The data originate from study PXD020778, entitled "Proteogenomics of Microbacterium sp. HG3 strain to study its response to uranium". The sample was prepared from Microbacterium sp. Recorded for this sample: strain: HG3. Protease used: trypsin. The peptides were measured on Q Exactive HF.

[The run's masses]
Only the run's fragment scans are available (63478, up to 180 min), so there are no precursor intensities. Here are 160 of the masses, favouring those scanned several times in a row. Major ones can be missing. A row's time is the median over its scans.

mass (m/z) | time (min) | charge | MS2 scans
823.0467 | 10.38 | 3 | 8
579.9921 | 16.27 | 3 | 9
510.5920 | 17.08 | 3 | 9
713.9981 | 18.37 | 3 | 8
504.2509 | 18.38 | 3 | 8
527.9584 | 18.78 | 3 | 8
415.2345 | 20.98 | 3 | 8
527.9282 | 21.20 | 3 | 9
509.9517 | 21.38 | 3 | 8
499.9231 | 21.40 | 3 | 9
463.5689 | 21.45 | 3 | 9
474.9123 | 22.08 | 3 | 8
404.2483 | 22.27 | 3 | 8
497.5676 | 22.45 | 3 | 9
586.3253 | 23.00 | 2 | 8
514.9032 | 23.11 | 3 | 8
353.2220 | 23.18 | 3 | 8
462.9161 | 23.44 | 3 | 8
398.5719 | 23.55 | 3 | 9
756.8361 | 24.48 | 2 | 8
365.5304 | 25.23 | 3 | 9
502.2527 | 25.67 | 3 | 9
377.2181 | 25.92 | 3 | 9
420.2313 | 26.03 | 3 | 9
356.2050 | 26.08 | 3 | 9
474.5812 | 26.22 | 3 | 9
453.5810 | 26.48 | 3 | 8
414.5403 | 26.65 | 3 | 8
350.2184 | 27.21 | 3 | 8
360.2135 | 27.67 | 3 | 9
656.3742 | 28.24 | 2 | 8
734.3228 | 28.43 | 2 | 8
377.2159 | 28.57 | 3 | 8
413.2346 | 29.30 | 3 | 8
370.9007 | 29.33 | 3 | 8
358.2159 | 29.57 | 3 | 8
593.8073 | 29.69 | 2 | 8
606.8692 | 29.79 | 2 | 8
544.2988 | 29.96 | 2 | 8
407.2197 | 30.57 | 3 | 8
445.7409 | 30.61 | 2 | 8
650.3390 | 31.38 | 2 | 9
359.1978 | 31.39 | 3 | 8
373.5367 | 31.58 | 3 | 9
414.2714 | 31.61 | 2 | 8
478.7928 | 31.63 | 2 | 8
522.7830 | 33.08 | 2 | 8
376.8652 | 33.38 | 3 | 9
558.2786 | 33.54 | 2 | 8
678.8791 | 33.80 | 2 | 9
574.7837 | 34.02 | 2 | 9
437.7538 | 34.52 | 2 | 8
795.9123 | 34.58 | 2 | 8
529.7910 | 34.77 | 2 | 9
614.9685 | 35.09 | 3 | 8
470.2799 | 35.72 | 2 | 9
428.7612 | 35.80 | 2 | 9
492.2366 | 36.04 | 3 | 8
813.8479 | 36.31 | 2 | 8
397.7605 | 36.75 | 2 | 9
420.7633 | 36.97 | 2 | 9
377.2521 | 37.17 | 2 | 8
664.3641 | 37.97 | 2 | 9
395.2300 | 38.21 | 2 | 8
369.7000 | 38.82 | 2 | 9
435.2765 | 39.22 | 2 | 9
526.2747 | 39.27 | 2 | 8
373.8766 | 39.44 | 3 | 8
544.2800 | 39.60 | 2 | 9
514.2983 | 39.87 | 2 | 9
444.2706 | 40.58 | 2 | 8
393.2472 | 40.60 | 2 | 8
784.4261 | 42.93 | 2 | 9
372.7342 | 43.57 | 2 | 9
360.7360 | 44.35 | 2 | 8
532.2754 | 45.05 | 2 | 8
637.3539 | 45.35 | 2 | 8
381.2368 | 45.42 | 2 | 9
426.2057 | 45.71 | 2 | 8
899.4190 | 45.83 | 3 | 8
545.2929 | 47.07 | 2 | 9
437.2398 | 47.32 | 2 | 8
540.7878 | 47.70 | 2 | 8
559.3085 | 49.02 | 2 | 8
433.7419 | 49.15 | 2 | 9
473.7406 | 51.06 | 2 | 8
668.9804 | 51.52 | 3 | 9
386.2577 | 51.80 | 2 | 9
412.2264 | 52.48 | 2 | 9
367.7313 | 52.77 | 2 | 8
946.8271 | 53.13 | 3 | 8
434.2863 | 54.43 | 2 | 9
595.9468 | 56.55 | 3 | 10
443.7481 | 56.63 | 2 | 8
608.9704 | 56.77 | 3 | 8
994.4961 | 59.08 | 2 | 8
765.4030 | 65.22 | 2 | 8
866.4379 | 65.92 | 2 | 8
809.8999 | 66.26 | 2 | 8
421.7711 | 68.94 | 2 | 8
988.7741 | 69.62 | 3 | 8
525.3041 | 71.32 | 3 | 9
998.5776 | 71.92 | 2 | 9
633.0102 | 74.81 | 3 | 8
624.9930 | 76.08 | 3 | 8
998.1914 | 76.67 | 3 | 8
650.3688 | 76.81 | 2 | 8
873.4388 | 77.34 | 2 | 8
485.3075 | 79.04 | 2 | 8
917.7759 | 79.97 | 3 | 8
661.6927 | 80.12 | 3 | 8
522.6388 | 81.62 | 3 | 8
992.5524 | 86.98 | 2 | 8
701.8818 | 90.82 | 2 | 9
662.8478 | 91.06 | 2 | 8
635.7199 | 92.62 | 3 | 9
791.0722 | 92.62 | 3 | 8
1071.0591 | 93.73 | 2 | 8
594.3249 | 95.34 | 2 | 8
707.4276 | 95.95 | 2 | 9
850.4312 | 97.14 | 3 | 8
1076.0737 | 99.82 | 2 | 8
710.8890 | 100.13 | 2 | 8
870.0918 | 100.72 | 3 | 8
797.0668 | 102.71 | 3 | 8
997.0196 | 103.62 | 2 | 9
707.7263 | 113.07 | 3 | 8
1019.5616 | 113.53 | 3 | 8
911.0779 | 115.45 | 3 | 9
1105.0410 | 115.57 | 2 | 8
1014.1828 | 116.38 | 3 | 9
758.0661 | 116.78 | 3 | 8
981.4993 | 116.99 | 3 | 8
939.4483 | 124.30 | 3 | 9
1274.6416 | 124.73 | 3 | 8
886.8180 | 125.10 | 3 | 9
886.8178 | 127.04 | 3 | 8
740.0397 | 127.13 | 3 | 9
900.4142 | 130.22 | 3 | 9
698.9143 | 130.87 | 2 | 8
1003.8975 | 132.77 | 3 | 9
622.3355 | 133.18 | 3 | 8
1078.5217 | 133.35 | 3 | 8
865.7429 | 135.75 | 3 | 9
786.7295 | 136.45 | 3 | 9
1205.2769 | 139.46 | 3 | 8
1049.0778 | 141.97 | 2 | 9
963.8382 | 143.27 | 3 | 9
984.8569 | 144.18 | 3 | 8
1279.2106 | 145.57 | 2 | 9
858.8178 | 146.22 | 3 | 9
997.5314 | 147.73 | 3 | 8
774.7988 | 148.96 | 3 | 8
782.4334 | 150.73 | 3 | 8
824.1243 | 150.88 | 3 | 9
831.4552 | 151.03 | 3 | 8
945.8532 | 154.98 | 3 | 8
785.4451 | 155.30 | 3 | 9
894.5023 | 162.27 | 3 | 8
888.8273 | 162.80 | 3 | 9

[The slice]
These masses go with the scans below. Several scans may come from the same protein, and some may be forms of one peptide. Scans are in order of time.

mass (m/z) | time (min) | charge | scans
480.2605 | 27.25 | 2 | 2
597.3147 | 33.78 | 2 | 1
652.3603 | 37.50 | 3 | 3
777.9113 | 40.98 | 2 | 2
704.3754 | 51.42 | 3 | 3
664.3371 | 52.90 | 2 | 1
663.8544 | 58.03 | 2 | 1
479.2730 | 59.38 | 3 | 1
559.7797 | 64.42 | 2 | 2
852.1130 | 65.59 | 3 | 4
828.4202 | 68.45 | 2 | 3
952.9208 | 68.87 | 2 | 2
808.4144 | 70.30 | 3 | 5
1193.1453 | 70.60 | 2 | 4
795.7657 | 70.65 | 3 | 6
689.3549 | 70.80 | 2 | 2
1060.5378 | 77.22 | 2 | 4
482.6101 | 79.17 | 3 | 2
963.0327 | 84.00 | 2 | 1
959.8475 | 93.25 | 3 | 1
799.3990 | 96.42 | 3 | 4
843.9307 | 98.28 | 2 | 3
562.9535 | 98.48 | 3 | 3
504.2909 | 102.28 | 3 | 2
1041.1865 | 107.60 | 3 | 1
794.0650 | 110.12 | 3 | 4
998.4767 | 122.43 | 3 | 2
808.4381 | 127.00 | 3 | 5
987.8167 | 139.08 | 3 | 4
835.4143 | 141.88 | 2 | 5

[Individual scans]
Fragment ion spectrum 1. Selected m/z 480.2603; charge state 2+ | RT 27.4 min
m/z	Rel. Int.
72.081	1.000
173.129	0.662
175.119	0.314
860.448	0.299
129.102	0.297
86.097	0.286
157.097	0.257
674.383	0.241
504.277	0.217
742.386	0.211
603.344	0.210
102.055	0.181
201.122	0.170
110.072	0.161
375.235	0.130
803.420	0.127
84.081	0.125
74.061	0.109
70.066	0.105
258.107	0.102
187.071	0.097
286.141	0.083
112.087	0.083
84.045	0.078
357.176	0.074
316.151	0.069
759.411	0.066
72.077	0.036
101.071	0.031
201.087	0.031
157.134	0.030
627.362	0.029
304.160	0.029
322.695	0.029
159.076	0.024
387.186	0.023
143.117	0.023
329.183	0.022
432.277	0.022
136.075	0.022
Annotated peaks:
175.12,y1 +R
375.24,y3 +SL
504.28,y4 +E
603.34,y5 +V
674.38,y6 +A
803.42,y7 +E
860.45,y8 +G
157.10,b2 +VG
286.14,b3 +E
357.18,b4 +A
329.18,y6-NH3++
129.10,a2
159.08,int. GE-CO
173.13,int. SL-CO
187.07,int. GE
201.09,int. EA
201.12,int. SL
258.11,int. GEA
316.15,int. VES
387.19,int. AVES
72.08,immonium V
84.05,immonium E-H2O
86.10,immonium L/I
102.06,immonium E
112.09,immonium R-NH3
ID: VGEAVESLR (99%)

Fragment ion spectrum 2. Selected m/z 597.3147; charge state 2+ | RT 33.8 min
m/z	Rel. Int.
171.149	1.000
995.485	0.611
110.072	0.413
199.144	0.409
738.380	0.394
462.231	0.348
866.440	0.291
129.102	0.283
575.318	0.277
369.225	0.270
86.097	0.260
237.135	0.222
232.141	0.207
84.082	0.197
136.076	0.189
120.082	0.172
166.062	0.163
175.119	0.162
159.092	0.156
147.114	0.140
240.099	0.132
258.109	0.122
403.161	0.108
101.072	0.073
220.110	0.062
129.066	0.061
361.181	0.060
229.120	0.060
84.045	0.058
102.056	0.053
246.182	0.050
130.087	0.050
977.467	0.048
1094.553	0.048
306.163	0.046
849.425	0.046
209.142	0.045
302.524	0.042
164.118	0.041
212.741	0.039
Annotated peaks:
175.12,y1 +R
232.14,y2 +G
361.18,y3 +E
462.23,y4 +T
575.32,y5 +I
738.38,y6 +Y
866.44,y7 +Q
995.49,y8 +E
1094.55,y9 +V
199.14,b2 +VV
977.47,y8-H2O
171.15,a2
229.12,int. VE
240.10,int. EQ-H2O
258.11,int. EQ
84.05,immonium E-H2O
86.10,immonium L/I
101.07,immonium Q
102.06,immonium E
136.08,immonium Y
ID: VVEQYITEGR (99%)
Source protein: rRNA pseudouridine synthase (NMQ05_06835, A0ACD4B9X4, Microbacterium maritypicum)

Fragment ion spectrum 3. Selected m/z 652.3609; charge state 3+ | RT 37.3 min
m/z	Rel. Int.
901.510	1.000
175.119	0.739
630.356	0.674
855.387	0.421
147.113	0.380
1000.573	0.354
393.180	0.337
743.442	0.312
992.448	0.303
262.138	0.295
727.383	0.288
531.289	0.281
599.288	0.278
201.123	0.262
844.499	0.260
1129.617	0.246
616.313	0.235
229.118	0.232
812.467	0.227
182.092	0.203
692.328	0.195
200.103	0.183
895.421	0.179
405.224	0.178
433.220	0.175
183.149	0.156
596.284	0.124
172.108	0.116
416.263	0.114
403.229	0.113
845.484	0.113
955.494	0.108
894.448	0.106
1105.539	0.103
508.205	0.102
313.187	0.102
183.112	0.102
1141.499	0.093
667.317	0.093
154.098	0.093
Annotated peaks:
175.12,y1 +R
403.23,y3 +LD
531.29,y4 +Q
630.36,y5 +V
743.44,y6 +I
901.51,y8 +GT
1000.57,y9 +V
1129.62,y10 +E
599.29,b6
727.38,b7 +K
955.49,b9 +VE
201.12,int. VE-CO
229.12,int. VE
ID: AGGRQEKVEVGTIVQLDR (99%)
Source protein: 50S ribosomal protein L21 (rplU, A0ACD4BAA8, Microbacterium maritypicum)
Probable co-eluting peptide: QALHYALDMDK [z=2] - y1 147.11, b2 200.10, y2 262.14, b3 313.19, y3 393.18, y4 508.21, y6 692.33, y7 855.39, y8 992.45, y9 1105.54

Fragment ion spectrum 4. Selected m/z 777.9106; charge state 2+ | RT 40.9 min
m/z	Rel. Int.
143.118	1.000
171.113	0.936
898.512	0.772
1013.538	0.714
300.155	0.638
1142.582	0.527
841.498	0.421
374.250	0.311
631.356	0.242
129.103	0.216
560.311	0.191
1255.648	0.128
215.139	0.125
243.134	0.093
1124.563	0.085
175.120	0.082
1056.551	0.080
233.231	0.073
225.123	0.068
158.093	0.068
Annotated peaks:
175.12,y1 +R
374.25,y3 +KA
560.31,y5 +AD
631.36,y6 +A
841.50,y8 +PI
898.51,y9 +G
1013.54,y10 +D
1142.58,y11 +E
1255.65,y12 +L
171.11,b2 +GI
300.16,b3 +E
158.09,y1-NH3
1124.56,y11-H2O
143.12,a2
215.14,int. IE-CO
225.12,int. IE-H2O
243.13,int. IE
ID: GIELEDGPIAADKAR (99%)
Source protein: rRNA pseudouridine synthase (NMQ05_06835, A0ACD4B9X4, Microbacterium maritypicum)

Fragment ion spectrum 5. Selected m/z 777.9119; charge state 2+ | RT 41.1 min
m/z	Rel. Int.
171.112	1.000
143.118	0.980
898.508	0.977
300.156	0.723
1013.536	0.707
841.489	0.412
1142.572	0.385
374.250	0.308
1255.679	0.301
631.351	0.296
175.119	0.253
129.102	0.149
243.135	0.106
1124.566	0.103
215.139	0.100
The same precursor as scan 4 and at about the same time. Shared peaks include scan 4's b3, y1, y3, y6, y8, y9, y10 and y11.
Annotated peaks:
175.12,y1 +R
374.25,y3 +KA
631.35,y6 +AAD
841.49,y8 +PI
898.51,y9 +G
1013.54,y10 +D
1142.57,y11 +E
171.11,b2 +GI
300.16,b3 +E
1124.57,y11-H2O
143.12,a2
215.14,int. IE-CO
243.14,int. IE
ID: GIELEDGPIAADKAR (99%)
Source protein: rRNA pseudouridine synthase (NMQ05_06835, A0ACD4B9X4, Microbacterium maritypicum)

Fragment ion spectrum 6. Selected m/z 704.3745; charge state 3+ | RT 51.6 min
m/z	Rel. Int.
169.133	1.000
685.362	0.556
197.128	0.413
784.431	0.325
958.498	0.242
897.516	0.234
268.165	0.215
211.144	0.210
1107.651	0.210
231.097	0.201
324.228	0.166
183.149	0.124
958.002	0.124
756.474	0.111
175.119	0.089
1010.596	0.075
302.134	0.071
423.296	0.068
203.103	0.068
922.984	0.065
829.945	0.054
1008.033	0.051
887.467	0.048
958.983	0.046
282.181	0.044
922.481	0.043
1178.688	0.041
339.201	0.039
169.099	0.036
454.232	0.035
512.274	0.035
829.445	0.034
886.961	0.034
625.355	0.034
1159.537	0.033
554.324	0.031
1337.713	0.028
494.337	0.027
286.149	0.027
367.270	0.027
Annotated peaks:
175.12,y1 +R
756.47,y7
829.45,y15++
886.96,y16++ +D
922.48,y17++ +A
958.00,y18++ +A
197.13,b2 +PV
268.17,b3 +A
339.20,b4 +A
454.23,b5 +D
286.15,y2-NH3
1337.71,y12-NH3
169.13,a2
203.10,int. TT
829.95,y15++ isotope
887.47,y16++ isotope
922.98,y17++ isotope
958.50,y18++ isotope
ID: PVAADTTTPRTEDVAALVQR (90%)
Source protein: L-glutamate gamma-semialdehyde dehydrogenase (MLI01_22490, A0A4Y4BAM9, Microbacterium maritypicum)
Probable co-eluting peptide: TEAPLIVPSTAGPR [z=2] - b2 231.10, b3 302.13, b5 512.27, b6 625.36, y7 685.36, y8 784.43, y9 897.52, y10 1010.60, y11 1107.65, y12 1178.69

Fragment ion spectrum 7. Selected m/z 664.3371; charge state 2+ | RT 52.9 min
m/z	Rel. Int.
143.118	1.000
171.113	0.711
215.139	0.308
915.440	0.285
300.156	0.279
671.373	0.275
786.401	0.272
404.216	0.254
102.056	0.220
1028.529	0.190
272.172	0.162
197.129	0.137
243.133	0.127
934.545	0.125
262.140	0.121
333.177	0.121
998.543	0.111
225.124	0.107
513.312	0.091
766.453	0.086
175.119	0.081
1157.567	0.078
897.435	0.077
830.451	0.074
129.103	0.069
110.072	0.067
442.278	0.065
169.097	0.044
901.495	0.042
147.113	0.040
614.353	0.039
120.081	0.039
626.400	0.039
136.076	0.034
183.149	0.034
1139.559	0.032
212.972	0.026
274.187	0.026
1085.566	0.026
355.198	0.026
Compared with scan 4, the neutral mass is about 227.15 Da lighter. The peaks in common include that scan's b2 and b3. Shifted by that mass: scan 4's y6 to 404.22 (y4 here), y8 to 614.35 (y6 here), y9 to 671.37 (y7 here), y10 to 786.40 (y8 here), y11 to 915.44 (y9 here).
Annotated peaks:
147.11,y1 +K
262.14,y2 +D
333.18,y3 +A
404.22,y4 +A
614.35,y6 +PI
671.37,y7 +G
786.40,y8 +D
915.44,y9 +E
1028.53,y10 +L
1157.57,y11 +E
171.11,b2 +GI
300.16,b3 +E
129.10,y1-H2O
897.44,y9-H2O
1139.56,y11-H2O
143.12,a2
215.14,int. IE-CO
225.12,int. IE-H2O
243.13,int. IE
102.06,immonium E
ID: GIELEDGPIAADK (90%)
Source protein: rRNA pseudouridine synthase (NMQ05_06835, A0ACD4B9X4, Microbacterium maritypicum)

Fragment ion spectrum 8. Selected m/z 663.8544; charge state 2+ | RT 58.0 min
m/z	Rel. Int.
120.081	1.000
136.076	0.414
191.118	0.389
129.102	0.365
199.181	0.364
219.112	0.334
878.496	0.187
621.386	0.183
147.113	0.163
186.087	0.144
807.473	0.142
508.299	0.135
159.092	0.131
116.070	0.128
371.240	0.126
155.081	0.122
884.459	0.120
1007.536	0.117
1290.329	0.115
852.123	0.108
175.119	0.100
Annotated peaks:
116.07,y1 +P
371.24,y3 +RV
508.30,y4 +H
621.39,y5 +L
878.50,y7 +AW
1007.54,y8 +E
219.11,b2 +FA
191.12,a2
120.08,immonium F
159.09,immonium W
ID: FATEAWLHRVP (99%)
Source protein: Biotin/lipoate A/B protein ligase family protein (PWF71_15000, A0AAJ5VAB9, Microbacterium maritypicum)

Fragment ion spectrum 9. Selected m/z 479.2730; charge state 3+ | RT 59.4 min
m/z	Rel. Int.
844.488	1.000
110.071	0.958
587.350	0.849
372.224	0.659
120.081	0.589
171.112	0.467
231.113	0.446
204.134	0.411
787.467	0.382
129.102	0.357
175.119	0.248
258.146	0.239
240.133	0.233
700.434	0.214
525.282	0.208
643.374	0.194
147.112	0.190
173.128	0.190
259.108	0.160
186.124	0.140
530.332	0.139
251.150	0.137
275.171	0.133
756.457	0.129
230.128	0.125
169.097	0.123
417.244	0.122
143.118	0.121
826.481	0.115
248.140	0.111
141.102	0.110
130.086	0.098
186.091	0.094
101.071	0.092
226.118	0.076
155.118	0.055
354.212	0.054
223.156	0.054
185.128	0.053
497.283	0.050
Annotated peaks:
147.11,y1 +K
204.13,y2 +G
275.17,y3 +A
372.22,y4 +P
643.37,y7 +GTL
756.46,y8 +L
129.10,y1-H2O
130.09,y1-NH3
186.12,y2-H2O
258.15,y3-NH3
354.21,y4-H2O
259.11,b2-NH3
525.28,b5-H2O
101.07,a1
248.14,a2
141.10,int. PA-CO
169.10,int. PA
223.16,int. LH-CO
226.12,int. PAG
251.15,int. LH
110.07,immonium H
120.08,immonium F
ID: QFGPLHLGTLPAGK (90%)
Source protein: rRNA pseudouridine synthase (NMQ05_06835, A0ACD4B9X4, Microbacterium maritypicum)
Probable co-eluting peptide: IGSLGLLER [z=2] - b2 171.11, y1 175.12, y3 417.24, y4 530.33, y5 587.35, y6 700.43, y7 787.47, y8 844.49

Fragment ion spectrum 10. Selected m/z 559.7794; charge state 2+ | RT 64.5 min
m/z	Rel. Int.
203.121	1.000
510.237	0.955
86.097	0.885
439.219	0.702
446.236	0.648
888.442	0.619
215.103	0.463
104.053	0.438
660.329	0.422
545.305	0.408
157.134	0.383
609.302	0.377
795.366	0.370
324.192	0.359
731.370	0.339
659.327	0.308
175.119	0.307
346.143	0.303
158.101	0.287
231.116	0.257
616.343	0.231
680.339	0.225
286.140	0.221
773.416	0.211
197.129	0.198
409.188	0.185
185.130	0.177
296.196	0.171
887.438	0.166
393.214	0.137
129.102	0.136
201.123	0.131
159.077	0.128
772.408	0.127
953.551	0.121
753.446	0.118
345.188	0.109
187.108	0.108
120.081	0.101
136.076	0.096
Annotated peaks:
175.12,y1 +R
409.19,y3 +SM[Oxidation]
510.24,y4 +T
609.30,y5 +V
680.34,y6 +A
795.37,y7 +D
324.19,b3 +[Gln->pyro-Glu]-QLV
439.22,b4 +D
345.19,y3-CH4SO
446.24,y4-CH4SO
545.31,y5-CH4SO
616.34,y6-CH4SO
731.37,y7-CH4SO
197.13,a2
296.20,a3
187.11,int. VD-CO
201.12,int. VT
215.10,int. VD
286.14,int. VDA
86.10,immonium L/I
104.05,immonium M
ID: [Gln->pyro-Glu]-QLVDAVTSM[Oxidation]R (99%)
Source protein: L-glutamate gamma-semialdehyde dehydrogenase (MLI01_22490, A0A4Y4BAM9, Microbacterium maritypicum)
Probable co-eluting peptide: MVDIGGPWSR [z=2] - b2 231.12, b3 346.14, y6 659.33, y7 772.41, y8 887.44

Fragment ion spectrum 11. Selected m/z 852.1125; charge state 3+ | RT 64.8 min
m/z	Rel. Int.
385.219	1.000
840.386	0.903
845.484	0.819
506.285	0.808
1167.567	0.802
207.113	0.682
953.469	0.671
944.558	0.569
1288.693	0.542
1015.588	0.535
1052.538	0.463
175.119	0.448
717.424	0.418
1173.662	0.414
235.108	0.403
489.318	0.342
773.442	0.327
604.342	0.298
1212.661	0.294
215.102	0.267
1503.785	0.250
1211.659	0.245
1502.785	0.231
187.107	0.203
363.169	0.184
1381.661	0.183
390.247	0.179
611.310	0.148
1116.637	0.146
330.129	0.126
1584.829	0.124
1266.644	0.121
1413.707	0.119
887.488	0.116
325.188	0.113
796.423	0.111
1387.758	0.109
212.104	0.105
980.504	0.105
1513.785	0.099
Annotated peaks:
175.12,y1 +R
390.25,y3 +SK
489.32,y4 +V
604.34,y5 +D
717.42,y6 +L
845.48,y7 +Q
944.56,y8 +V
1015.59,y9 +A
1116.64,y10 +T
1173.66,y11 +G
1288.69,y12 +D
1387.76,y13 +V
1502.79,y14 +D
385.22,b3 +RID
611.31,b5 +PE
840.39,b7 +ND
953.47,b8 +L
1052.54,b9 +V
1167.57,b10 +D
1266.64,b11 +V
1381.66,b12 +D
1584.83,y15-NH3
187.11,int. VS
215.10,int. VD
330.13,int. DVD
1503.79,y14 isotope
ID: RIDPENDLVDVDGTAVQLDVSKR (99%)
Source protein: rRNA pseudouridine synthase (NMQ05_06835, A0ACD4B9X4, Microbacterium maritypicum)
Probable co-eluting peptide: AYQPSPGLGVAVSDPVQNPGLPPHR [z=3] - b2 235.11, b3 363.17, y4 506.29, y7 773.44, y8 887.49, y11 1211.66

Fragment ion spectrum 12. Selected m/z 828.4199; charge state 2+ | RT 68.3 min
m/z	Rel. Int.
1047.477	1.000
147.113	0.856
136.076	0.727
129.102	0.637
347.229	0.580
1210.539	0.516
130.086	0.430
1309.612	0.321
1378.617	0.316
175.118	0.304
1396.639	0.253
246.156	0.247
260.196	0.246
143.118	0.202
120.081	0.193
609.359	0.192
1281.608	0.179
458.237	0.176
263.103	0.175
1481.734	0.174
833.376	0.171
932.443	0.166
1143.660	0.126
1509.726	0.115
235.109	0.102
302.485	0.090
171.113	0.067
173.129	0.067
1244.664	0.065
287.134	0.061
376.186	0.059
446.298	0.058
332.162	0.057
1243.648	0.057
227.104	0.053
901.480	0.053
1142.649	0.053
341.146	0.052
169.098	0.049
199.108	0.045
Annotated peaks:
147.11,y1 +K
260.20,y2 +I
347.23,y3 +S
446.30,y4 +V
609.36,y5 +Y
263.10,b2 +DF
376.19,b3 +L
833.38,b7
932.44,b8 +V
1047.48,b9 +D
1210.54,b10 +Y
1309.61,b11 +V
1396.64,b12 +S
1509.73,b13 +I
129.10,y1-H2O
130.09,y1-NH3
1378.62,b12-H2O
235.11,a2
1281.61,a11
1481.73,a13
120.08,immonium F
136.08,immonium Y
ID: DFLARDDVDYVSIK (99%)
Source protein: L-glutamate gamma-semialdehyde dehydrogenase (MLI01_22490, A0A4Y4BAM9, Microbacterium maritypicum)

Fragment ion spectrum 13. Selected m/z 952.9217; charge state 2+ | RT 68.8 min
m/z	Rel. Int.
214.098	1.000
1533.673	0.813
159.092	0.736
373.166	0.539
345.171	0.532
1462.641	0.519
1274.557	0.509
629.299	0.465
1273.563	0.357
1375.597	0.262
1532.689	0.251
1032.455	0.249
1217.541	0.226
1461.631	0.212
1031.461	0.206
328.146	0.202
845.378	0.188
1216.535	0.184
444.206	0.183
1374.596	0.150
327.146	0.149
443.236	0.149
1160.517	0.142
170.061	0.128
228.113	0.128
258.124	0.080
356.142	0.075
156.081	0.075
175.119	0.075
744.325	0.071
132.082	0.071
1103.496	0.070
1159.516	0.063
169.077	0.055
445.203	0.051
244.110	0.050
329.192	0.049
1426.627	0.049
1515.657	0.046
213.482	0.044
Annotated peaks:
175.12,y1 +R
329.19,y3 +GP
443.24,y4 +N
629.30,y6 +GE
744.33,y7 +D
845.38,y8 +T
1031.46,y9 +W
1159.52,y11 +GA
1216.54,y12 +G
1273.56,y13 +G
1374.60,y14 +T
1461.63,y15 +S
1532.69,y16 +A
373.17,b2 +WW
444.21,b3 +A
1515.66,y16-NH3
345.17,a2
258.12,int. WA
159.09,immonium W
1217.54,y12 isotope
1274.56,y13 isotope
ID: WWASTGGGAWTDGENGPR (99%)

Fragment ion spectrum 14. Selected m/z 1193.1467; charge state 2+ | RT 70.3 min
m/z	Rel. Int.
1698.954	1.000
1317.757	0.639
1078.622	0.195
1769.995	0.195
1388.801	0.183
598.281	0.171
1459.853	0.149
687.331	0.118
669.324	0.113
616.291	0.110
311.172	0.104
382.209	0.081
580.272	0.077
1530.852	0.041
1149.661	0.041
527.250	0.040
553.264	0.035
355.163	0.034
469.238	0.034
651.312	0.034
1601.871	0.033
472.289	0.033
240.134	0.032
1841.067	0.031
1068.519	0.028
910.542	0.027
Annotated peaks:
472.29,y4
910.54,y8
1078.62,y10 +PA
1149.66,y11 +A
1317.76,y13 +PA
1388.80,y14 +A
1459.85,y15 +A
1530.85,y16 +A
1601.87,y17 +A
1698.95,y18 +P
1770.00,y19 +A
616.29,b7
687.33,b8 +A
1068.52,b13
355.16,b4-H2O
527.25,b6-H2O
598.28,b7-H2O
669.32,b8-H2O
240.13,int. AAP
311.17,int. AAPA
382.21,int. PAAAA
ID: AAETATAAPAAAAPAAPAPLEVSPLR (90%)

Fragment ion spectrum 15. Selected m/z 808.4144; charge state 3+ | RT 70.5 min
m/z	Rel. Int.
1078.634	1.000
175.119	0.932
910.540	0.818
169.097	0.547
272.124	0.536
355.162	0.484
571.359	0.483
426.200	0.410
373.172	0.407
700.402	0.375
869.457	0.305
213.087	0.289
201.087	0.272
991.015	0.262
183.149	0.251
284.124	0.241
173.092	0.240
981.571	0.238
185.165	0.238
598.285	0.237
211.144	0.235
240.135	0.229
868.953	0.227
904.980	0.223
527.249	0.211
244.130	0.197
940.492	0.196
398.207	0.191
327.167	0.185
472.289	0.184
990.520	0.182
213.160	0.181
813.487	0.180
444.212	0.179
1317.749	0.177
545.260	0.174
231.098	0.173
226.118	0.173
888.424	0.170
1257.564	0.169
Annotated peaks: -
ID: unidentified

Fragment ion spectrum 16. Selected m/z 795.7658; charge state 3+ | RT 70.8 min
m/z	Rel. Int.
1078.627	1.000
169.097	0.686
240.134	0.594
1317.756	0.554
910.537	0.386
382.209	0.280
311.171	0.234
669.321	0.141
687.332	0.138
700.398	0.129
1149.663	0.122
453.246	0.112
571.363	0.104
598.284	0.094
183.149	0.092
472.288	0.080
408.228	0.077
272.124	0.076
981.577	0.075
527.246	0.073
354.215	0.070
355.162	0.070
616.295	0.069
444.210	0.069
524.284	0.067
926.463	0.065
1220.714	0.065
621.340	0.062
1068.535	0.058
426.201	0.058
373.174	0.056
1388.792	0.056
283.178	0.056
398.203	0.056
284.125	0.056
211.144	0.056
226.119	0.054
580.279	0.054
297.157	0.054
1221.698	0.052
The same neutral mass as scan 14, at another charge. Shared peaks include scan 14's b8, b13, y4, y8, y10, y11, y13 and y14.
Annotated peaks:
472.29,y4
571.36,y5 +V
700.40,y6 +E
910.54,y8 +PL
981.58,y9 +A
1078.63,y10 +P
1149.66,y11 +A
1220.71,y12 +A
1317.76,y13 +P
1388.79,y14 +A
272.12,b3 +AAE
373.17,b4 +T
444.21,b5 +A
616.30,b7 +TA
687.33,b8 +A
926.46,b11 +PAA
1068.54,b13 +AA
355.16,b4-H2O
426.20,b5-H2O
527.25,b6-H2O
598.28,b7-H2O
669.32,b8-H2O
169.10,int. AP
183.15,int. PL-CO
211.14,int. PL
240.13,int. AAP
311.17,int. AAPA
382.21,int. PAAAA
408.23,int. PAAPA
ID: AAETATAAPAAAAPAAPAPLEVSPLR (99%)

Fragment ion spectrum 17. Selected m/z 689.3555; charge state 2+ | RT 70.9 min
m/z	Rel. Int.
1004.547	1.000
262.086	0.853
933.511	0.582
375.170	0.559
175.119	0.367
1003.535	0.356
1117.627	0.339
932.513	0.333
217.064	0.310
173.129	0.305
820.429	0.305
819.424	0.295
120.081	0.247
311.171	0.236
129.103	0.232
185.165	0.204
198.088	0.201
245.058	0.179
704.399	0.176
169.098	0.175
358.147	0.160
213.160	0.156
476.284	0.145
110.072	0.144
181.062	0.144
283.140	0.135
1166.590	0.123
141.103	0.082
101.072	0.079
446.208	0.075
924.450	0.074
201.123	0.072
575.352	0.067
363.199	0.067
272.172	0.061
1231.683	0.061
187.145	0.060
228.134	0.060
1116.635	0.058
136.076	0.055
Annotated peaks:
175.12,y1 +R
363.20,y3 +TS
476.28,y4 +L
575.35,y5 +V
704.40,y6 +E
819.42,y7 +D
932.51,y8 +L
1003.54,y9 +A
1116.64,y10 +L
262.09,b2 +M[Oxidation]N
375.17,b3 +L
446.21,b4 +A
198.09,b2-CH4SO
245.06,b2-NH3
311.17,b3-CH4SO
358.15,b3-NH3
185.17,int. VL-CO
213.16,int. VL
228.13,int. NL
820.43,y7 isotope
ID: M[Oxidation]NLALDEVLTSR (99%)
Source protein: Biotin/lipoate A/B protein ligase family protein (PWF71_15000, A0AAJ5VAB9, Microbacterium maritypicum)

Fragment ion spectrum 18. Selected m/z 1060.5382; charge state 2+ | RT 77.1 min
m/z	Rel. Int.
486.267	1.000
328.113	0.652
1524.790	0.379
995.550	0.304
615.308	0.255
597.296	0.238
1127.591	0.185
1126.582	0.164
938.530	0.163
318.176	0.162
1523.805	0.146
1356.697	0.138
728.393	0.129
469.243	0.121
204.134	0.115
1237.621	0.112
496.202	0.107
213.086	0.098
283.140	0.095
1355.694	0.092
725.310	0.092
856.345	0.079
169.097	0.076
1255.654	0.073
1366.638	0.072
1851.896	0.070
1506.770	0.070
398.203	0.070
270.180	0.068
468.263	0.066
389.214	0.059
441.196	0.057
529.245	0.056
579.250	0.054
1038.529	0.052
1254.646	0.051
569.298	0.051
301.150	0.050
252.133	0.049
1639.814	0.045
Annotated peaks:
204.13,y2 +GK
318.18,y3 +N
389.21,y4 +A
486.27,y5 +P
615.31,y6 +E
728.39,y7 +I
938.53,y9 +PI
995.55,y10 +G
1126.58,y11 +M
1254.65,y12 +Q
1355.69,y13 +T
270.18,b3 +VGL
301.15,y3-NH3
469.24,y5-NH3
1237.62,y12-NH3
1506.77,y15-NH3
169.10,int. PA
213.09,int. PD
283.14,int. PAN
328.11,int. PDD
398.20,int. PATQ
441.20,int. LPDD
496.20,int. PDDPA
529.25,int. PATQM
1127.59,y11 isotope
1255.65,y12 isotope
1356.70,y13 isotope
ID: VGLPDDPATQMGPIIEPANGK (99%)
Source protein: L-glutamate gamma-semialdehyde dehydrogenase (MLI01_22490, A0A4Y4BAM9, Microbacterium maritypicum)

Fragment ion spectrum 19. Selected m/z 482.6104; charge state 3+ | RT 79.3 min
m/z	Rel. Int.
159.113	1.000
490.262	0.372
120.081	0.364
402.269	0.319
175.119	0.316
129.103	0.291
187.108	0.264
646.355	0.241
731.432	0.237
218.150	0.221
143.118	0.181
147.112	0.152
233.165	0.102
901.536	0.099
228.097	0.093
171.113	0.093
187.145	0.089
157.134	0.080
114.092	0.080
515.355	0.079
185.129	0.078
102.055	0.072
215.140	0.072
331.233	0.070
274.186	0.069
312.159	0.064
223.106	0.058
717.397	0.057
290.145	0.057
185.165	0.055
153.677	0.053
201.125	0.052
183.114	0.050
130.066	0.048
Annotated peaks:
147.11,y1 +K
218.15,y2 +A
331.23,y3 +L
402.27,y4 +A
515.36,y5 +I
731.43,y7 +DT
901.54,y9 +GL
187.11,b2 +SV
129.10,y1-H2O
201.13,y2-NH3
159.11,a2
143.12,int. LG-CO
157.13,int. IA-CO
171.11,int. LG
185.13,int. IA
187.15,int. TL-CO
215.14,int. TL
ID: SVGSTLGLDTIALAK (99%)
Source protein: L-glutamate gamma-semialdehyde dehydrogenase (MLI01_22490, A0A4Y4BAM9, Microbacterium maritypicum)

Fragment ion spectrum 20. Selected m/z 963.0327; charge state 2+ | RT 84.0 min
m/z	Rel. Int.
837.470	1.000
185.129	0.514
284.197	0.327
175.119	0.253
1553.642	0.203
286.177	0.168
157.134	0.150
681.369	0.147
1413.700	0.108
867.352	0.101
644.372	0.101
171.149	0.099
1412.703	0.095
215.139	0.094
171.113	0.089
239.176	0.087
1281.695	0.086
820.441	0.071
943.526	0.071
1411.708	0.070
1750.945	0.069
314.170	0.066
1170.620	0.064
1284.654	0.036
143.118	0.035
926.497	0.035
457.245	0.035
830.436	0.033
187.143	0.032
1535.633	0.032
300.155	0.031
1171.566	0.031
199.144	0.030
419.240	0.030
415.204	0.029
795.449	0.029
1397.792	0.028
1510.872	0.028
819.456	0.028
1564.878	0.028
Annotated peaks:
175.12,y1 +R
644.37,y6
830.44,y8 +GE
943.53,y9 +L
1397.79,y13
1510.87,y14 +L
415.20,b4
1281.70,b12
1564.88,b15 +AVL
1750.95,b17 +GE
457.25,y4-NH3
926.50,y9-NH3
ID: SGNRLNLNLLGEAVLGER (90%)
Source protein: L-glutamate gamma-semialdehyde dehydrogenase (MLI01_22490, A0A4Y4BAM9, Microbacterium maritypicum)

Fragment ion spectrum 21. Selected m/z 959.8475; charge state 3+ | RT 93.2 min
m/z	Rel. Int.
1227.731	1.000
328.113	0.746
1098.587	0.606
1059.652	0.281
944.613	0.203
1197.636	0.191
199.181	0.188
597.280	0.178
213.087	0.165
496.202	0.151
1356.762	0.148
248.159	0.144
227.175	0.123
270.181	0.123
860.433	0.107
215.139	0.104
Annotated peaks:
248.16,y2 +TK
944.61,y9
1059.65,y10 +N[Deamidated]
1227.73,y12 +PA
1356.76,y13 +E
270.18,b3 +VGL
597.28,b6 +PDD
199.18,int. II-CO
213.09,int. PD
215.14,int. LT
227.18,int. II
328.11,int. PDD
496.20,int. PDDPA
ID: VGLPDDPATQM[Oxidation]GPIIEPAN[Deamidated]GKLLTALTK (90%)
Source protein: L-glutamate gamma-semialdehyde dehydrogenase (MLI01_22490, A0A4Y4BAM9, Microbacterium maritypicum)

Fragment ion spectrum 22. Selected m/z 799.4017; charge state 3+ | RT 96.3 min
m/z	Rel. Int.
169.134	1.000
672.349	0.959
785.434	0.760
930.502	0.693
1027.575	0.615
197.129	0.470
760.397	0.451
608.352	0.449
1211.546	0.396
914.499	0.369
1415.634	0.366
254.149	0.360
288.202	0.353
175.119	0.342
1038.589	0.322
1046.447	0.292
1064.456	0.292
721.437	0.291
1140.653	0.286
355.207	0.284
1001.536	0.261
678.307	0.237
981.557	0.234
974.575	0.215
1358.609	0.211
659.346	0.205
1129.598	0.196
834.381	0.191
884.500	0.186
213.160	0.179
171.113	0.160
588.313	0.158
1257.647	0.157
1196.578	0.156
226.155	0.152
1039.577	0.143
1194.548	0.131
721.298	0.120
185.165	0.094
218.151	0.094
Annotated peaks:
218.15,y2 +AK
355.21,y3 +H
672.35,y6 +GIM[Oxidation]
785.43,y7 +L
884.50,y8 +V
981.56,y9 +P
1038.59,y10 +G
721.30,b6
834.38,b7 +L
1064.46,b9 +TE
1211.55,b10 +F
1358.61,b11 +F
1415.63,b12 +G
608.35,y6-CH4SO
721.44,y7-CH4SO
974.58,y10-CH4SO
1046.45,b9-H2O
254.15,int. GPV
ID: EGSYFHLTEFFGPVLGIM[Oxidation]HAK (90%)
Source protein: L-glutamate gamma-semialdehyde dehydrogenase (MLI01_22490, A0A4Y4BAM9, Microbacterium maritypicum)

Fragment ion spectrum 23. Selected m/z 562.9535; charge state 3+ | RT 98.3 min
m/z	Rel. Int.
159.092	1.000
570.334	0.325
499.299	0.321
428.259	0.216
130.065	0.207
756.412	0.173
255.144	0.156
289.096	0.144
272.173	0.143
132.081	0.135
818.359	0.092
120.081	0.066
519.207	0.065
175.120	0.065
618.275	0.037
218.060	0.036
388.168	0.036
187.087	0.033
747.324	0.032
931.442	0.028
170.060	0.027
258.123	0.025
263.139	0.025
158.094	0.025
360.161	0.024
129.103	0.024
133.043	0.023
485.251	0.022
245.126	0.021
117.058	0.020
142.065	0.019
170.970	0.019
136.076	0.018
Annotated peaks:
175.12,y1 +R
272.17,y2 +P
428.26,y4 +GV
499.30,y5 +A
570.33,y6 +A
756.41,y7 +W
218.06,b2 +C[Carbamidomethyl]G
289.10,b3 +A
388.17,b4 +V
519.21,b5 +M
618.28,b6 +V
747.32,b7 +E
818.36,b8 +A
931.44,b9 +L
158.09,y1-NH3
255.14,y2-NH3
133.04,a1
258.12,int. WA
360.16,int. MVE
159.09,immonium W
ID: C[Carbamidomethyl]GAVMVEALWAAGVPR (99%)
Source protein: L-glutamate gamma-semialdehyde dehydrogenase (MLI01_22490, A0A4Y4BAM9, Microbacterium maritypicum)

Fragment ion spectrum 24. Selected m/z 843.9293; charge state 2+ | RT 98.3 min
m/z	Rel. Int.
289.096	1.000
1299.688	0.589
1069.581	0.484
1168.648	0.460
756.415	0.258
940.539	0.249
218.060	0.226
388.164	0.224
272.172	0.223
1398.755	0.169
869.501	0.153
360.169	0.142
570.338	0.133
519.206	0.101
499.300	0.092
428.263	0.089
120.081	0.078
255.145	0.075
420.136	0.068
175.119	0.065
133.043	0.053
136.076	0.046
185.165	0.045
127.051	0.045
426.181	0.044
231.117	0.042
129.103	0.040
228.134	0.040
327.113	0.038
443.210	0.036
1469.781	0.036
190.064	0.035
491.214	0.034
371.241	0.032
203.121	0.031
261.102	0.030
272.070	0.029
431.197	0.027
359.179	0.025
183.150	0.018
The same neutral mass as scan 23, at another charge and at about the same time. Recurring here: scan 23's b4, b5, y1, y2, y4, y5, y6 and y7.
Annotated peaks:
175.12,y1 +R
272.17,y2 +P
371.24,y3 +V
428.26,y4 +G
499.30,y5 +A
570.34,y6 +A
756.42,y7 +W
869.50,y8 +L
940.54,y9 +A
1069.58,y10 +E
1168.65,y11 +V
1299.69,y12 +M
1398.76,y13 +V
218.06,b2 +C[Carbamidomethyl]G
289.10,b3 +A
388.16,b4 +V
519.21,b5 +M
255.15,y2-NH3
133.04,a1
190.06,a2
261.10,a3
360.17,a4
491.21,a5
203.12,int. VM-CO
228.13,int. GAV
231.12,int. VM
431.20,int. MVEA
ID: C[Carbamidomethyl]GAVMVEALWAAGVPR (99%)
Source protein: L-glutamate gamma-semialdehyde dehydrogenase (MLI01_22490, A0A4Y4BAM9, Microbacterium maritypicum)

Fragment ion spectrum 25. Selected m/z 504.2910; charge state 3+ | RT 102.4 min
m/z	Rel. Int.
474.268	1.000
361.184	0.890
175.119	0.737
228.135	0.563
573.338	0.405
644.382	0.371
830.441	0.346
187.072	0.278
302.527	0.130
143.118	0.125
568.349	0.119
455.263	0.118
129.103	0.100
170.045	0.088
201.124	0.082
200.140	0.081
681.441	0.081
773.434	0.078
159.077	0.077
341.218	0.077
Compared with scan 20, this peptide measures about 414.20 Da lighter. Recurring here: scan 20's y1, y6 and y8.
Annotated peaks:
175.12,y1 +R
361.18,y3 +GE
474.27,y4 +L
573.34,y5 +V
644.38,y6 +A
830.44,y8 +GE
228.14,b2 +LN
341.22,b3 +L
455.26,b4 +N
568.35,b5 +L
681.44,b6 +L
200.14,a2
159.08,int. GE-CO
187.07,int. GE
ID: LNLNLLGEAVLGER (99%)
Source protein: L-glutamate gamma-semialdehyde dehydrogenase (MLI01_22490, A0A4Y4BAM9, Microbacterium maritypicum)

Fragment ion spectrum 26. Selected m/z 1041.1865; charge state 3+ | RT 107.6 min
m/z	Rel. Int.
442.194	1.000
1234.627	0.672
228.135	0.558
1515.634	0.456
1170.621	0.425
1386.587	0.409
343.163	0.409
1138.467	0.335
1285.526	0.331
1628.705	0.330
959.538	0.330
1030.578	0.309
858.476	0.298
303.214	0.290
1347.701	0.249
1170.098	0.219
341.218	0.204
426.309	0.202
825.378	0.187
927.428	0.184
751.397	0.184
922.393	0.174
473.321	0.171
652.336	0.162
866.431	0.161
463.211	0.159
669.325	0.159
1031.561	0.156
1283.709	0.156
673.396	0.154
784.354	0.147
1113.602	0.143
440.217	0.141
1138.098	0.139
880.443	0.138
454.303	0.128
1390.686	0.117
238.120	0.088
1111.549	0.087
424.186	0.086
Annotated peaks:
303.21,y2 +RK
473.32,y4 +AV
673.40,y6 +AE
858.48,y8 +GQ
959.54,y9 +T
1030.58,y10 +A
1234.63,y12 +GM[Oxidation]
1347.70,y13 +L
228.14,b3 +GVA
343.16,b4 +D
440.22,b5 +P
669.33,b8 +TGA
784.35,b9 +D
1113.60,y11-CH4SO
1170.62,y12-CH4SO
1283.71,y13-CH4SO
442.19,int. PTGAD
ID: GVADPTGADPLVEYEM[Oxidation]LLGM[Oxidation]ATGQAEAVRK (90%)
Source protein: L-glutamate gamma-semialdehyde dehydrogenase (MLI01_22490, A0A4Y4BAM9, Microbacterium maritypicum)
Probable co-eluting peptide: LGLGLLETFSEAC[Carbamidomethyl]EVC[Carbamidomethyl]AGR [z=2] - b4 341.22, b5 454.30, y4 463.21, y8 922.39, y10 1138.47, y12 1386.59, y13 1515.63, y14 1628.71

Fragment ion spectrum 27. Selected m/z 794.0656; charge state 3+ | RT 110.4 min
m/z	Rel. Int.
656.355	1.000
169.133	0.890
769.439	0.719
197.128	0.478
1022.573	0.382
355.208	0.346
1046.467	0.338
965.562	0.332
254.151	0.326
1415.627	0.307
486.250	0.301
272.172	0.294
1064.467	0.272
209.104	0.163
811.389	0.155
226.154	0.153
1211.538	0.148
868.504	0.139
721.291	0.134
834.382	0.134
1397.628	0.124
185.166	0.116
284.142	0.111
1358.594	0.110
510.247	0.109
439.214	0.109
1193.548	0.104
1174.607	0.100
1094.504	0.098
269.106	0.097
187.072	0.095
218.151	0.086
Against scan 22, this peptide measures about 16.01 Da lighter. The peaks in common include scan 22's b6, b7, b9, b10, b11, b12, y2 and y3. Shifted by that mass: scan 22's y6 to 656.36, y7 to 769.44, y8 to 868.50, y9 to 965.56, y10 to 1022.57.
Annotated peaks:
218.15,y2 +AK
355.21,y3 +H
486.25,y4 +M
656.36,y6 +GI
769.44,y7 +L
868.50,y8 +V
965.56,y9 +P
1022.57,y10 +G
187.07,b2 +EG
721.29,b6
834.38,b7 +L
1064.47,b9 +TE
1211.54,b10 +F
1358.59,b11 +F
1415.63,b12 +G
1046.47,b9-H2O
1193.55,b10-H2O
1397.63,b12-H2O
169.13,int. PV-CO
197.13,int. PV
209.10,int. HA
254.15,int. GPV
269.11,int. MH
439.21,int. GIMH
ID: EGSYFHLTEFFGPVLGIMHAK (99%)
Source protein: L-glutamate gamma-semialdehyde dehydrogenase (MLI01_22490, A0A4Y4BAM9, Microbacterium maritypicum)

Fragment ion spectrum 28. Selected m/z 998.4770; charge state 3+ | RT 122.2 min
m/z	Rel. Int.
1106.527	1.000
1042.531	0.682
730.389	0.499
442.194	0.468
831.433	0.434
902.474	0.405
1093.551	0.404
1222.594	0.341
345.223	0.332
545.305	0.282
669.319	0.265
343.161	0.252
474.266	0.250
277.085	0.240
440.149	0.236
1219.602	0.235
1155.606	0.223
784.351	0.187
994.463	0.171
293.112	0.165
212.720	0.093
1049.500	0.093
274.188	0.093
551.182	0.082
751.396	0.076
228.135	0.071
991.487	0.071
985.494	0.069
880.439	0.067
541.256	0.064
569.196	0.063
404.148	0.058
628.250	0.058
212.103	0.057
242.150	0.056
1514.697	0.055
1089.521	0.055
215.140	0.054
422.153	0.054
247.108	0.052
Against scan 26, the neutral mass is about 128.13 Da lighter. The peaks in common include that scan's b3, b4, b8 and b9.
Annotated peaks:
274.19,y2 +VR
345.22,y3 +A
474.27,y4 +E
545.31,y5 +A
730.39,y7 +GQ
831.43,y8 +T
902.47,y9 +A
1049.50,y10 +M[Oxidation]
1106.53,y11 +G
1219.60,y12 +L
228.14,b3 +GVA
343.16,b4 +D
541.26,b6 +PT
669.32,b8 +GA
784.35,b9 +D
1093.55,b12 +PLV
1222.59,b13 +E
1514.70,b15 +YE
1042.53,y11-CH4SO
1155.61,y12-CH4SO
277.09,int. EM[Oxidation]
293.11,int. EY
422.15,int. EYE
440.15,int. YEM[Oxidation]
442.19,int. PTGAD
ID: GVADPTGADPLVEYEM[Oxidation]LLGM[Oxidation]ATGQAEAVR (99%)
Source protein: L-glutamate gamma-semialdehyde dehydrogenase (MLI01_22490, A0A4Y4BAM9, Microbacterium maritypicum)

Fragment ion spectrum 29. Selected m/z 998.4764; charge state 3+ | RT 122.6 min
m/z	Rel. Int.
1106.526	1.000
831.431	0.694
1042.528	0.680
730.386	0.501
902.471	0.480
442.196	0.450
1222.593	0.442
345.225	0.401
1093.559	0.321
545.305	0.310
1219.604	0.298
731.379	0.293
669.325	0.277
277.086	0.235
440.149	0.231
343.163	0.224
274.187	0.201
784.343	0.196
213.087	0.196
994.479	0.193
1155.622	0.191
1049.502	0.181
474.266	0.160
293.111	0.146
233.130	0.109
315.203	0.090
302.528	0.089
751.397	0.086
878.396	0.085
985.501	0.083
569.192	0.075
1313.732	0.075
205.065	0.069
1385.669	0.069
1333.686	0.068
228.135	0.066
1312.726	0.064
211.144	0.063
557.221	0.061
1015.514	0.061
Same precursor as scan 28 and at about the same time. Shared peaks include scan 28's y4, y5, y7, y8, y9, y10, y11 and y12.
Annotated peaks:
274.19,y2 +VR
345.23,y3 +A
474.27,y4 +E
545.31,y5 +A
730.39,y7 +GQ
831.43,y8 +T
902.47,y9 +A
1049.50,y10 +M[Oxidation]
1106.53,y11 +G
1219.60,y12 +L
228.14,b3 +GVA
343.16,b4 +D
669.33,b8
784.34,b9 +D
994.48,b11 +PL
1093.56,b12 +V
1222.59,b13 +E
1385.67,b14 +Y
985.50,y10-CH4SO
1042.53,y11-CH4SO
205.07,int. GM[Oxidation]
211.14,int. PL
213.09,int. DP
277.09,int. EM[Oxidation]
293.11,int. EY
440.15,int. YEM[Oxidation]
442.20,int. PTGAD
569.19,int. EYEM[Oxidation]
ID: GVADPTGADPLVEYEM[Oxidation]LLGM[Oxidation]ATGQAEAVR (99%)
Source protein: L-glutamate gamma-semialdehyde dehydrogenase (MLI01_22490, A0A4Y4BAM9, Microbacterium maritypicum)

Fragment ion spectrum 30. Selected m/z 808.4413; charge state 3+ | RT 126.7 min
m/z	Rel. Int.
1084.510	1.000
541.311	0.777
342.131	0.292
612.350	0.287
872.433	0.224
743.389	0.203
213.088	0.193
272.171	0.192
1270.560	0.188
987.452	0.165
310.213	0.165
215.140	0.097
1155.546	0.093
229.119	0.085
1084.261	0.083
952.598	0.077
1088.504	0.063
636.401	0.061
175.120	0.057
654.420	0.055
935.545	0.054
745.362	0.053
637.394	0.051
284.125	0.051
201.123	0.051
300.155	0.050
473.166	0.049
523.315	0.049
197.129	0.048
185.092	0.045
Annotated peaks: -
ID: no confident match

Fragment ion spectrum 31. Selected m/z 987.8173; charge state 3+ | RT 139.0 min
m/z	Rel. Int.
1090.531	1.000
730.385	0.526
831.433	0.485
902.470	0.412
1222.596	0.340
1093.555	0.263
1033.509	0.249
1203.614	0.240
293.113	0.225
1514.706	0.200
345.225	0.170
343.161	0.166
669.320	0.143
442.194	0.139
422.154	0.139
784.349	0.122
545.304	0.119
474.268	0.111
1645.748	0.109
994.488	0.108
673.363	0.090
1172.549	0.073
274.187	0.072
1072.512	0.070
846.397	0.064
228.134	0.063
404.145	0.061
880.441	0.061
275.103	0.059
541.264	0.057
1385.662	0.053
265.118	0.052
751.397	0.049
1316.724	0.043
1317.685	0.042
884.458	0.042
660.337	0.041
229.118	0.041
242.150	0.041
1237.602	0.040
Compared with scan 29, the neutral mass is about 31.98 Da lighter. Recurring here: that scan's b14, y2, y3, y4, y5, y7, y8 and y9.
Annotated peaks:
274.19,y2 +VR
345.23,y3 +A
474.27,y4 +E
545.30,y5 +A
673.36,y6 +Q
730.39,y7 +G
831.43,y8 +T
902.47,y9 +A
1033.51,y10 +M
1090.53,y11 +G
1203.61,y12 +L
228.13,b3 +GVA
343.16,b4 +D
541.26,b6 +PT
669.32,b8 +GA
784.35,b9 +D
994.49,b11 +PL
1093.56,b12 +V
1222.60,b13 +E
1385.66,b14 +Y
1514.71,b15 +E
1645.75,b16 +M
884.46,y9-H2O
1072.51,y11-H2O
229.12,int. VE
265.12,int. EY-CO
275.10,int. EY-H2O
293.11,int. EY
404.15,int. EYE-H2O
422.15,int. EYE
442.19,int. PTGAD
ID: GVADPTGADPLVEYEMLLGMATGQAEAVR (99%)
Source protein: L-glutamate gamma-semialdehyde dehydrogenase (MLI01_22490, A0A4Y4BAM9, Microbacterium maritypicum)

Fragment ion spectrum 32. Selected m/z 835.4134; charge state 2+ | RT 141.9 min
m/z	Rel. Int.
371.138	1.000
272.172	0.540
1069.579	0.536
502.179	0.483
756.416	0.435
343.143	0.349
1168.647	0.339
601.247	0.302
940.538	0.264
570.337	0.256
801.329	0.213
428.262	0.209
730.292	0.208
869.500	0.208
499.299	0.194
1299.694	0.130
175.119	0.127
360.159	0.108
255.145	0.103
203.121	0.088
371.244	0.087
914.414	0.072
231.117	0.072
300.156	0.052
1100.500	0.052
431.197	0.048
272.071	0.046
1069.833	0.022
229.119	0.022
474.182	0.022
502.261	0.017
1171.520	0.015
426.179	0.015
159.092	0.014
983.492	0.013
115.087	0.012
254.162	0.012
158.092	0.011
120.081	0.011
Compared with scan 23, the neutral mass is about 17.03 Da lighter. The peaks in common include scan 23's y1, y2, y4, y5, y6 and y7. Shifted by that mass: scan 23's b3 to 272.07, b4 to 371.14, b5 to 502.18, b6 to 601.25, b7 to 730.29.
Annotated peaks:
175.12,y1 +R
272.17,y2 +P
371.24,y3 +V
428.26,y4 +G
499.30,y5 +A
570.34,y6 +A
756.42,y7 +W
869.50,y8 +L
940.54,y9 +A
1069.58,y10 +E
1168.65,y11 +V
1299.69,y12 +M
272.07,b3 +C[Pyro-carbamidomethyl]GA
371.14,b4 +V
502.18,b5 +M
601.25,b6 +V
730.29,b7 +E
801.33,b8 +A
914.41,b9 +L
1100.50,b10 +W
1171.52,b11 +A
158.09,y1-NH3
254.16,y2-H2O
255.15,y2-NH3
343.14,a4
474.18,a5
203.12,int. VM-CO
229.12,int. VE
231.12,int. VM
300.16,int. VEA
360.16,int. MVE
431.20,int. MVEA
159.09,immonium W
ID: C[Pyro-carbamidomethyl]GAVMVEALWAAGVPR (70%)
Source protein: L-glutamate gamma-semialdehyde dehydrogenase (MLI01_22490, A0A4Y4BAM9, Microbacterium maritypicum), if the peptide is right

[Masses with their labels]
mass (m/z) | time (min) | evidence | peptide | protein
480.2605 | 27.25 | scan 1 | VGEAVESLR | -
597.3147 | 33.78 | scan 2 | VVEQYITEGR | rRNA pseudouridine synthase (A0ACD4B9X4)
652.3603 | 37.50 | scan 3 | AGGRQEKVEVGTIVQLDR | rplU
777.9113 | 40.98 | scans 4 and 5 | GIELEDGPIAADKAR | rRNA pseudouridine synthase (A0ACD4B9X4)
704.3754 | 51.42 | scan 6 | PVAADTTTPRTEDVAALVQR | L-glutamate gamma-semialdehyde dehydrogenase (A0A4Y4BAM9)
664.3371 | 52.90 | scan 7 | GIELEDGPIAADK | rRNA pseudouridine synthase (A0ACD4B9X4)
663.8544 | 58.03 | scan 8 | FATEAWLHRVP | Biotin/lipoate A/B protein ligase family protein (A0AAJ5VAB9)
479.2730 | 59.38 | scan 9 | QFGPLHLGTLPAGK | rRNA pseudouridine synthase (A0ACD4B9X4)
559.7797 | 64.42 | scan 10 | [Gln->pyro-Glu]-QLVDAVTSM[Oxidation]R | L-glutamate gamma-semialdehyde dehydrogenase (A0A4Y4BAM9)
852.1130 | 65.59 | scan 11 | RIDPENDLVDVDGTAVQLDVSKR | rRNA pseudouridine synthase (A0ACD4B9X4)
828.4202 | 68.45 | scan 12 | DFLARDDVDYVSIK | L-glutamate gamma-semialdehyde dehydrogenase (A0A4Y4BAM9)
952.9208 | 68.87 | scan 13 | WWASTGGGAWTDGENGPR | -
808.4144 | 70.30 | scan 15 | not assigned | -
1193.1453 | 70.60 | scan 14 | AAETATAAPAAAAPAAPAPLEVSPLR | -
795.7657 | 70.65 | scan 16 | AAETATAAPAAAAPAAPAPLEVSPLR | -
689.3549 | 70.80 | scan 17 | M[Oxidation]NLALDEVLTSR | Biotin/lipoate A/B protein ligase family protein (A0AAJ5VAB9)
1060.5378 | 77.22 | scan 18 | VGLPDDPATQMGPIIEPANGK | L-glutamate gamma-semialdehyde dehydrogenase (A0A4Y4BAM9)
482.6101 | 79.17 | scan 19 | SVGSTLGLDTIALAK | L-glutamate gamma-semialdehyde dehydrogenase (A0A4Y4BAM9)
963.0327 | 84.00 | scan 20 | SGNRLNLNLLGEAVLGER | L-glutamate gamma-semialdehyde dehydrogenase (A0A4Y4BAM9)
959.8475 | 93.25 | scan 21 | VGLPDDPATQM[Oxidation]GPIIEPAN[Deamidated]GKLLTALTK | L-glutamate gamma-semialdehyde dehydrogenase (A0A4Y4BAM9)
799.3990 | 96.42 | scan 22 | EGSYFHLTEFFGPVLGIM[Oxidation]HAK | L-glutamate gamma-semialdehyde dehydrogenase (A0A4Y4BAM9)
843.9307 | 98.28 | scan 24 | C[Carbamidomethyl]GAVMVEALWAAGVPR | L-glutamate gamma-semialdehyde dehydrogenase (A0A4Y4BAM9)
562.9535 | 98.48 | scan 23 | C[Carbamidomethyl]GAVMVEALWAAGVPR | L-glutamate gamma-semialdehyde dehydrogenase (A0A4Y4BAM9)
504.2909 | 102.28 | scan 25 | LNLNLLGEAVLGER | L-glutamate gamma-semialdehyde dehydrogenase (A0A4Y4BAM9)
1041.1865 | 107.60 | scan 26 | GVADPTGADPLVEYEM[Oxidation]LLGM[Oxidation]ATGQAEAVRK | L-glutamate gamma-semialdehyde dehydrogenase (A0A4Y4BAM9)
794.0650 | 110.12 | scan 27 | EGSYFHLTEFFGPVLGIMHAK | L-glutamate gamma-semialdehyde dehydrogenase (A0A4Y4BAM9)
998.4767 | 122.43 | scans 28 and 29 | GVADPTGADPLVEYEM[Oxidation]LLGM[Oxidation]ATGQAEAVR | L-glutamate gamma-semialdehyde dehydrogenase (A0A4Y4BAM9)
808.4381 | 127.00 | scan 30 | not assigned | -
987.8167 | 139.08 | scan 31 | GVADPTGADPLVEYEMLLGMATGQAEAVR | L-glutamate gamma-semialdehyde dehydrogenase (A0A4Y4BAM9)
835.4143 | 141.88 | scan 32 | C[Pyro-carbamidomethyl]GAVMVEALWAAGVPR (uncertain) | L-glutamate gamma-semialdehyde dehydrogenase (A0A4Y4BAM9), if the peptide is right

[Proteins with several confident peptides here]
- Scans 2, 4, 5, 7, 9 and 11: 5 peptides of rRNA pseudouridine synthase (NMQ05_06835, A0ACD4B9X4, Microbacterium maritypicum). These scans cover residues 33-42, 56-78, 168-182 and 223-236 of its 268 residues.
- Scans 6, 10, 12, 18, 19, 20, 21, 22, 23, 24, 25, 26, 27, 28, 29 and 31: 12 peptides of L-glutamate gamma-semialdehyde dehydrogenase (MLI01_22490, A0A4Y4BAM9, Microbacterium maritypicum). These scans cover residues 2-21, 138-155, 166-179, 362-391, 509-523, 658-673, 778-815 and 846-866 of its 1156 residues. Scan 32 may belong here too.
- Scans 8 and 17: 2 peptides of Biotin/lipoate A/B protein ligase family protein (PWF71_15000, A0AAJ5VAB9, Microbacterium maritypicum). These scans cover residues 113-124 and 339-349 of its 349 residues.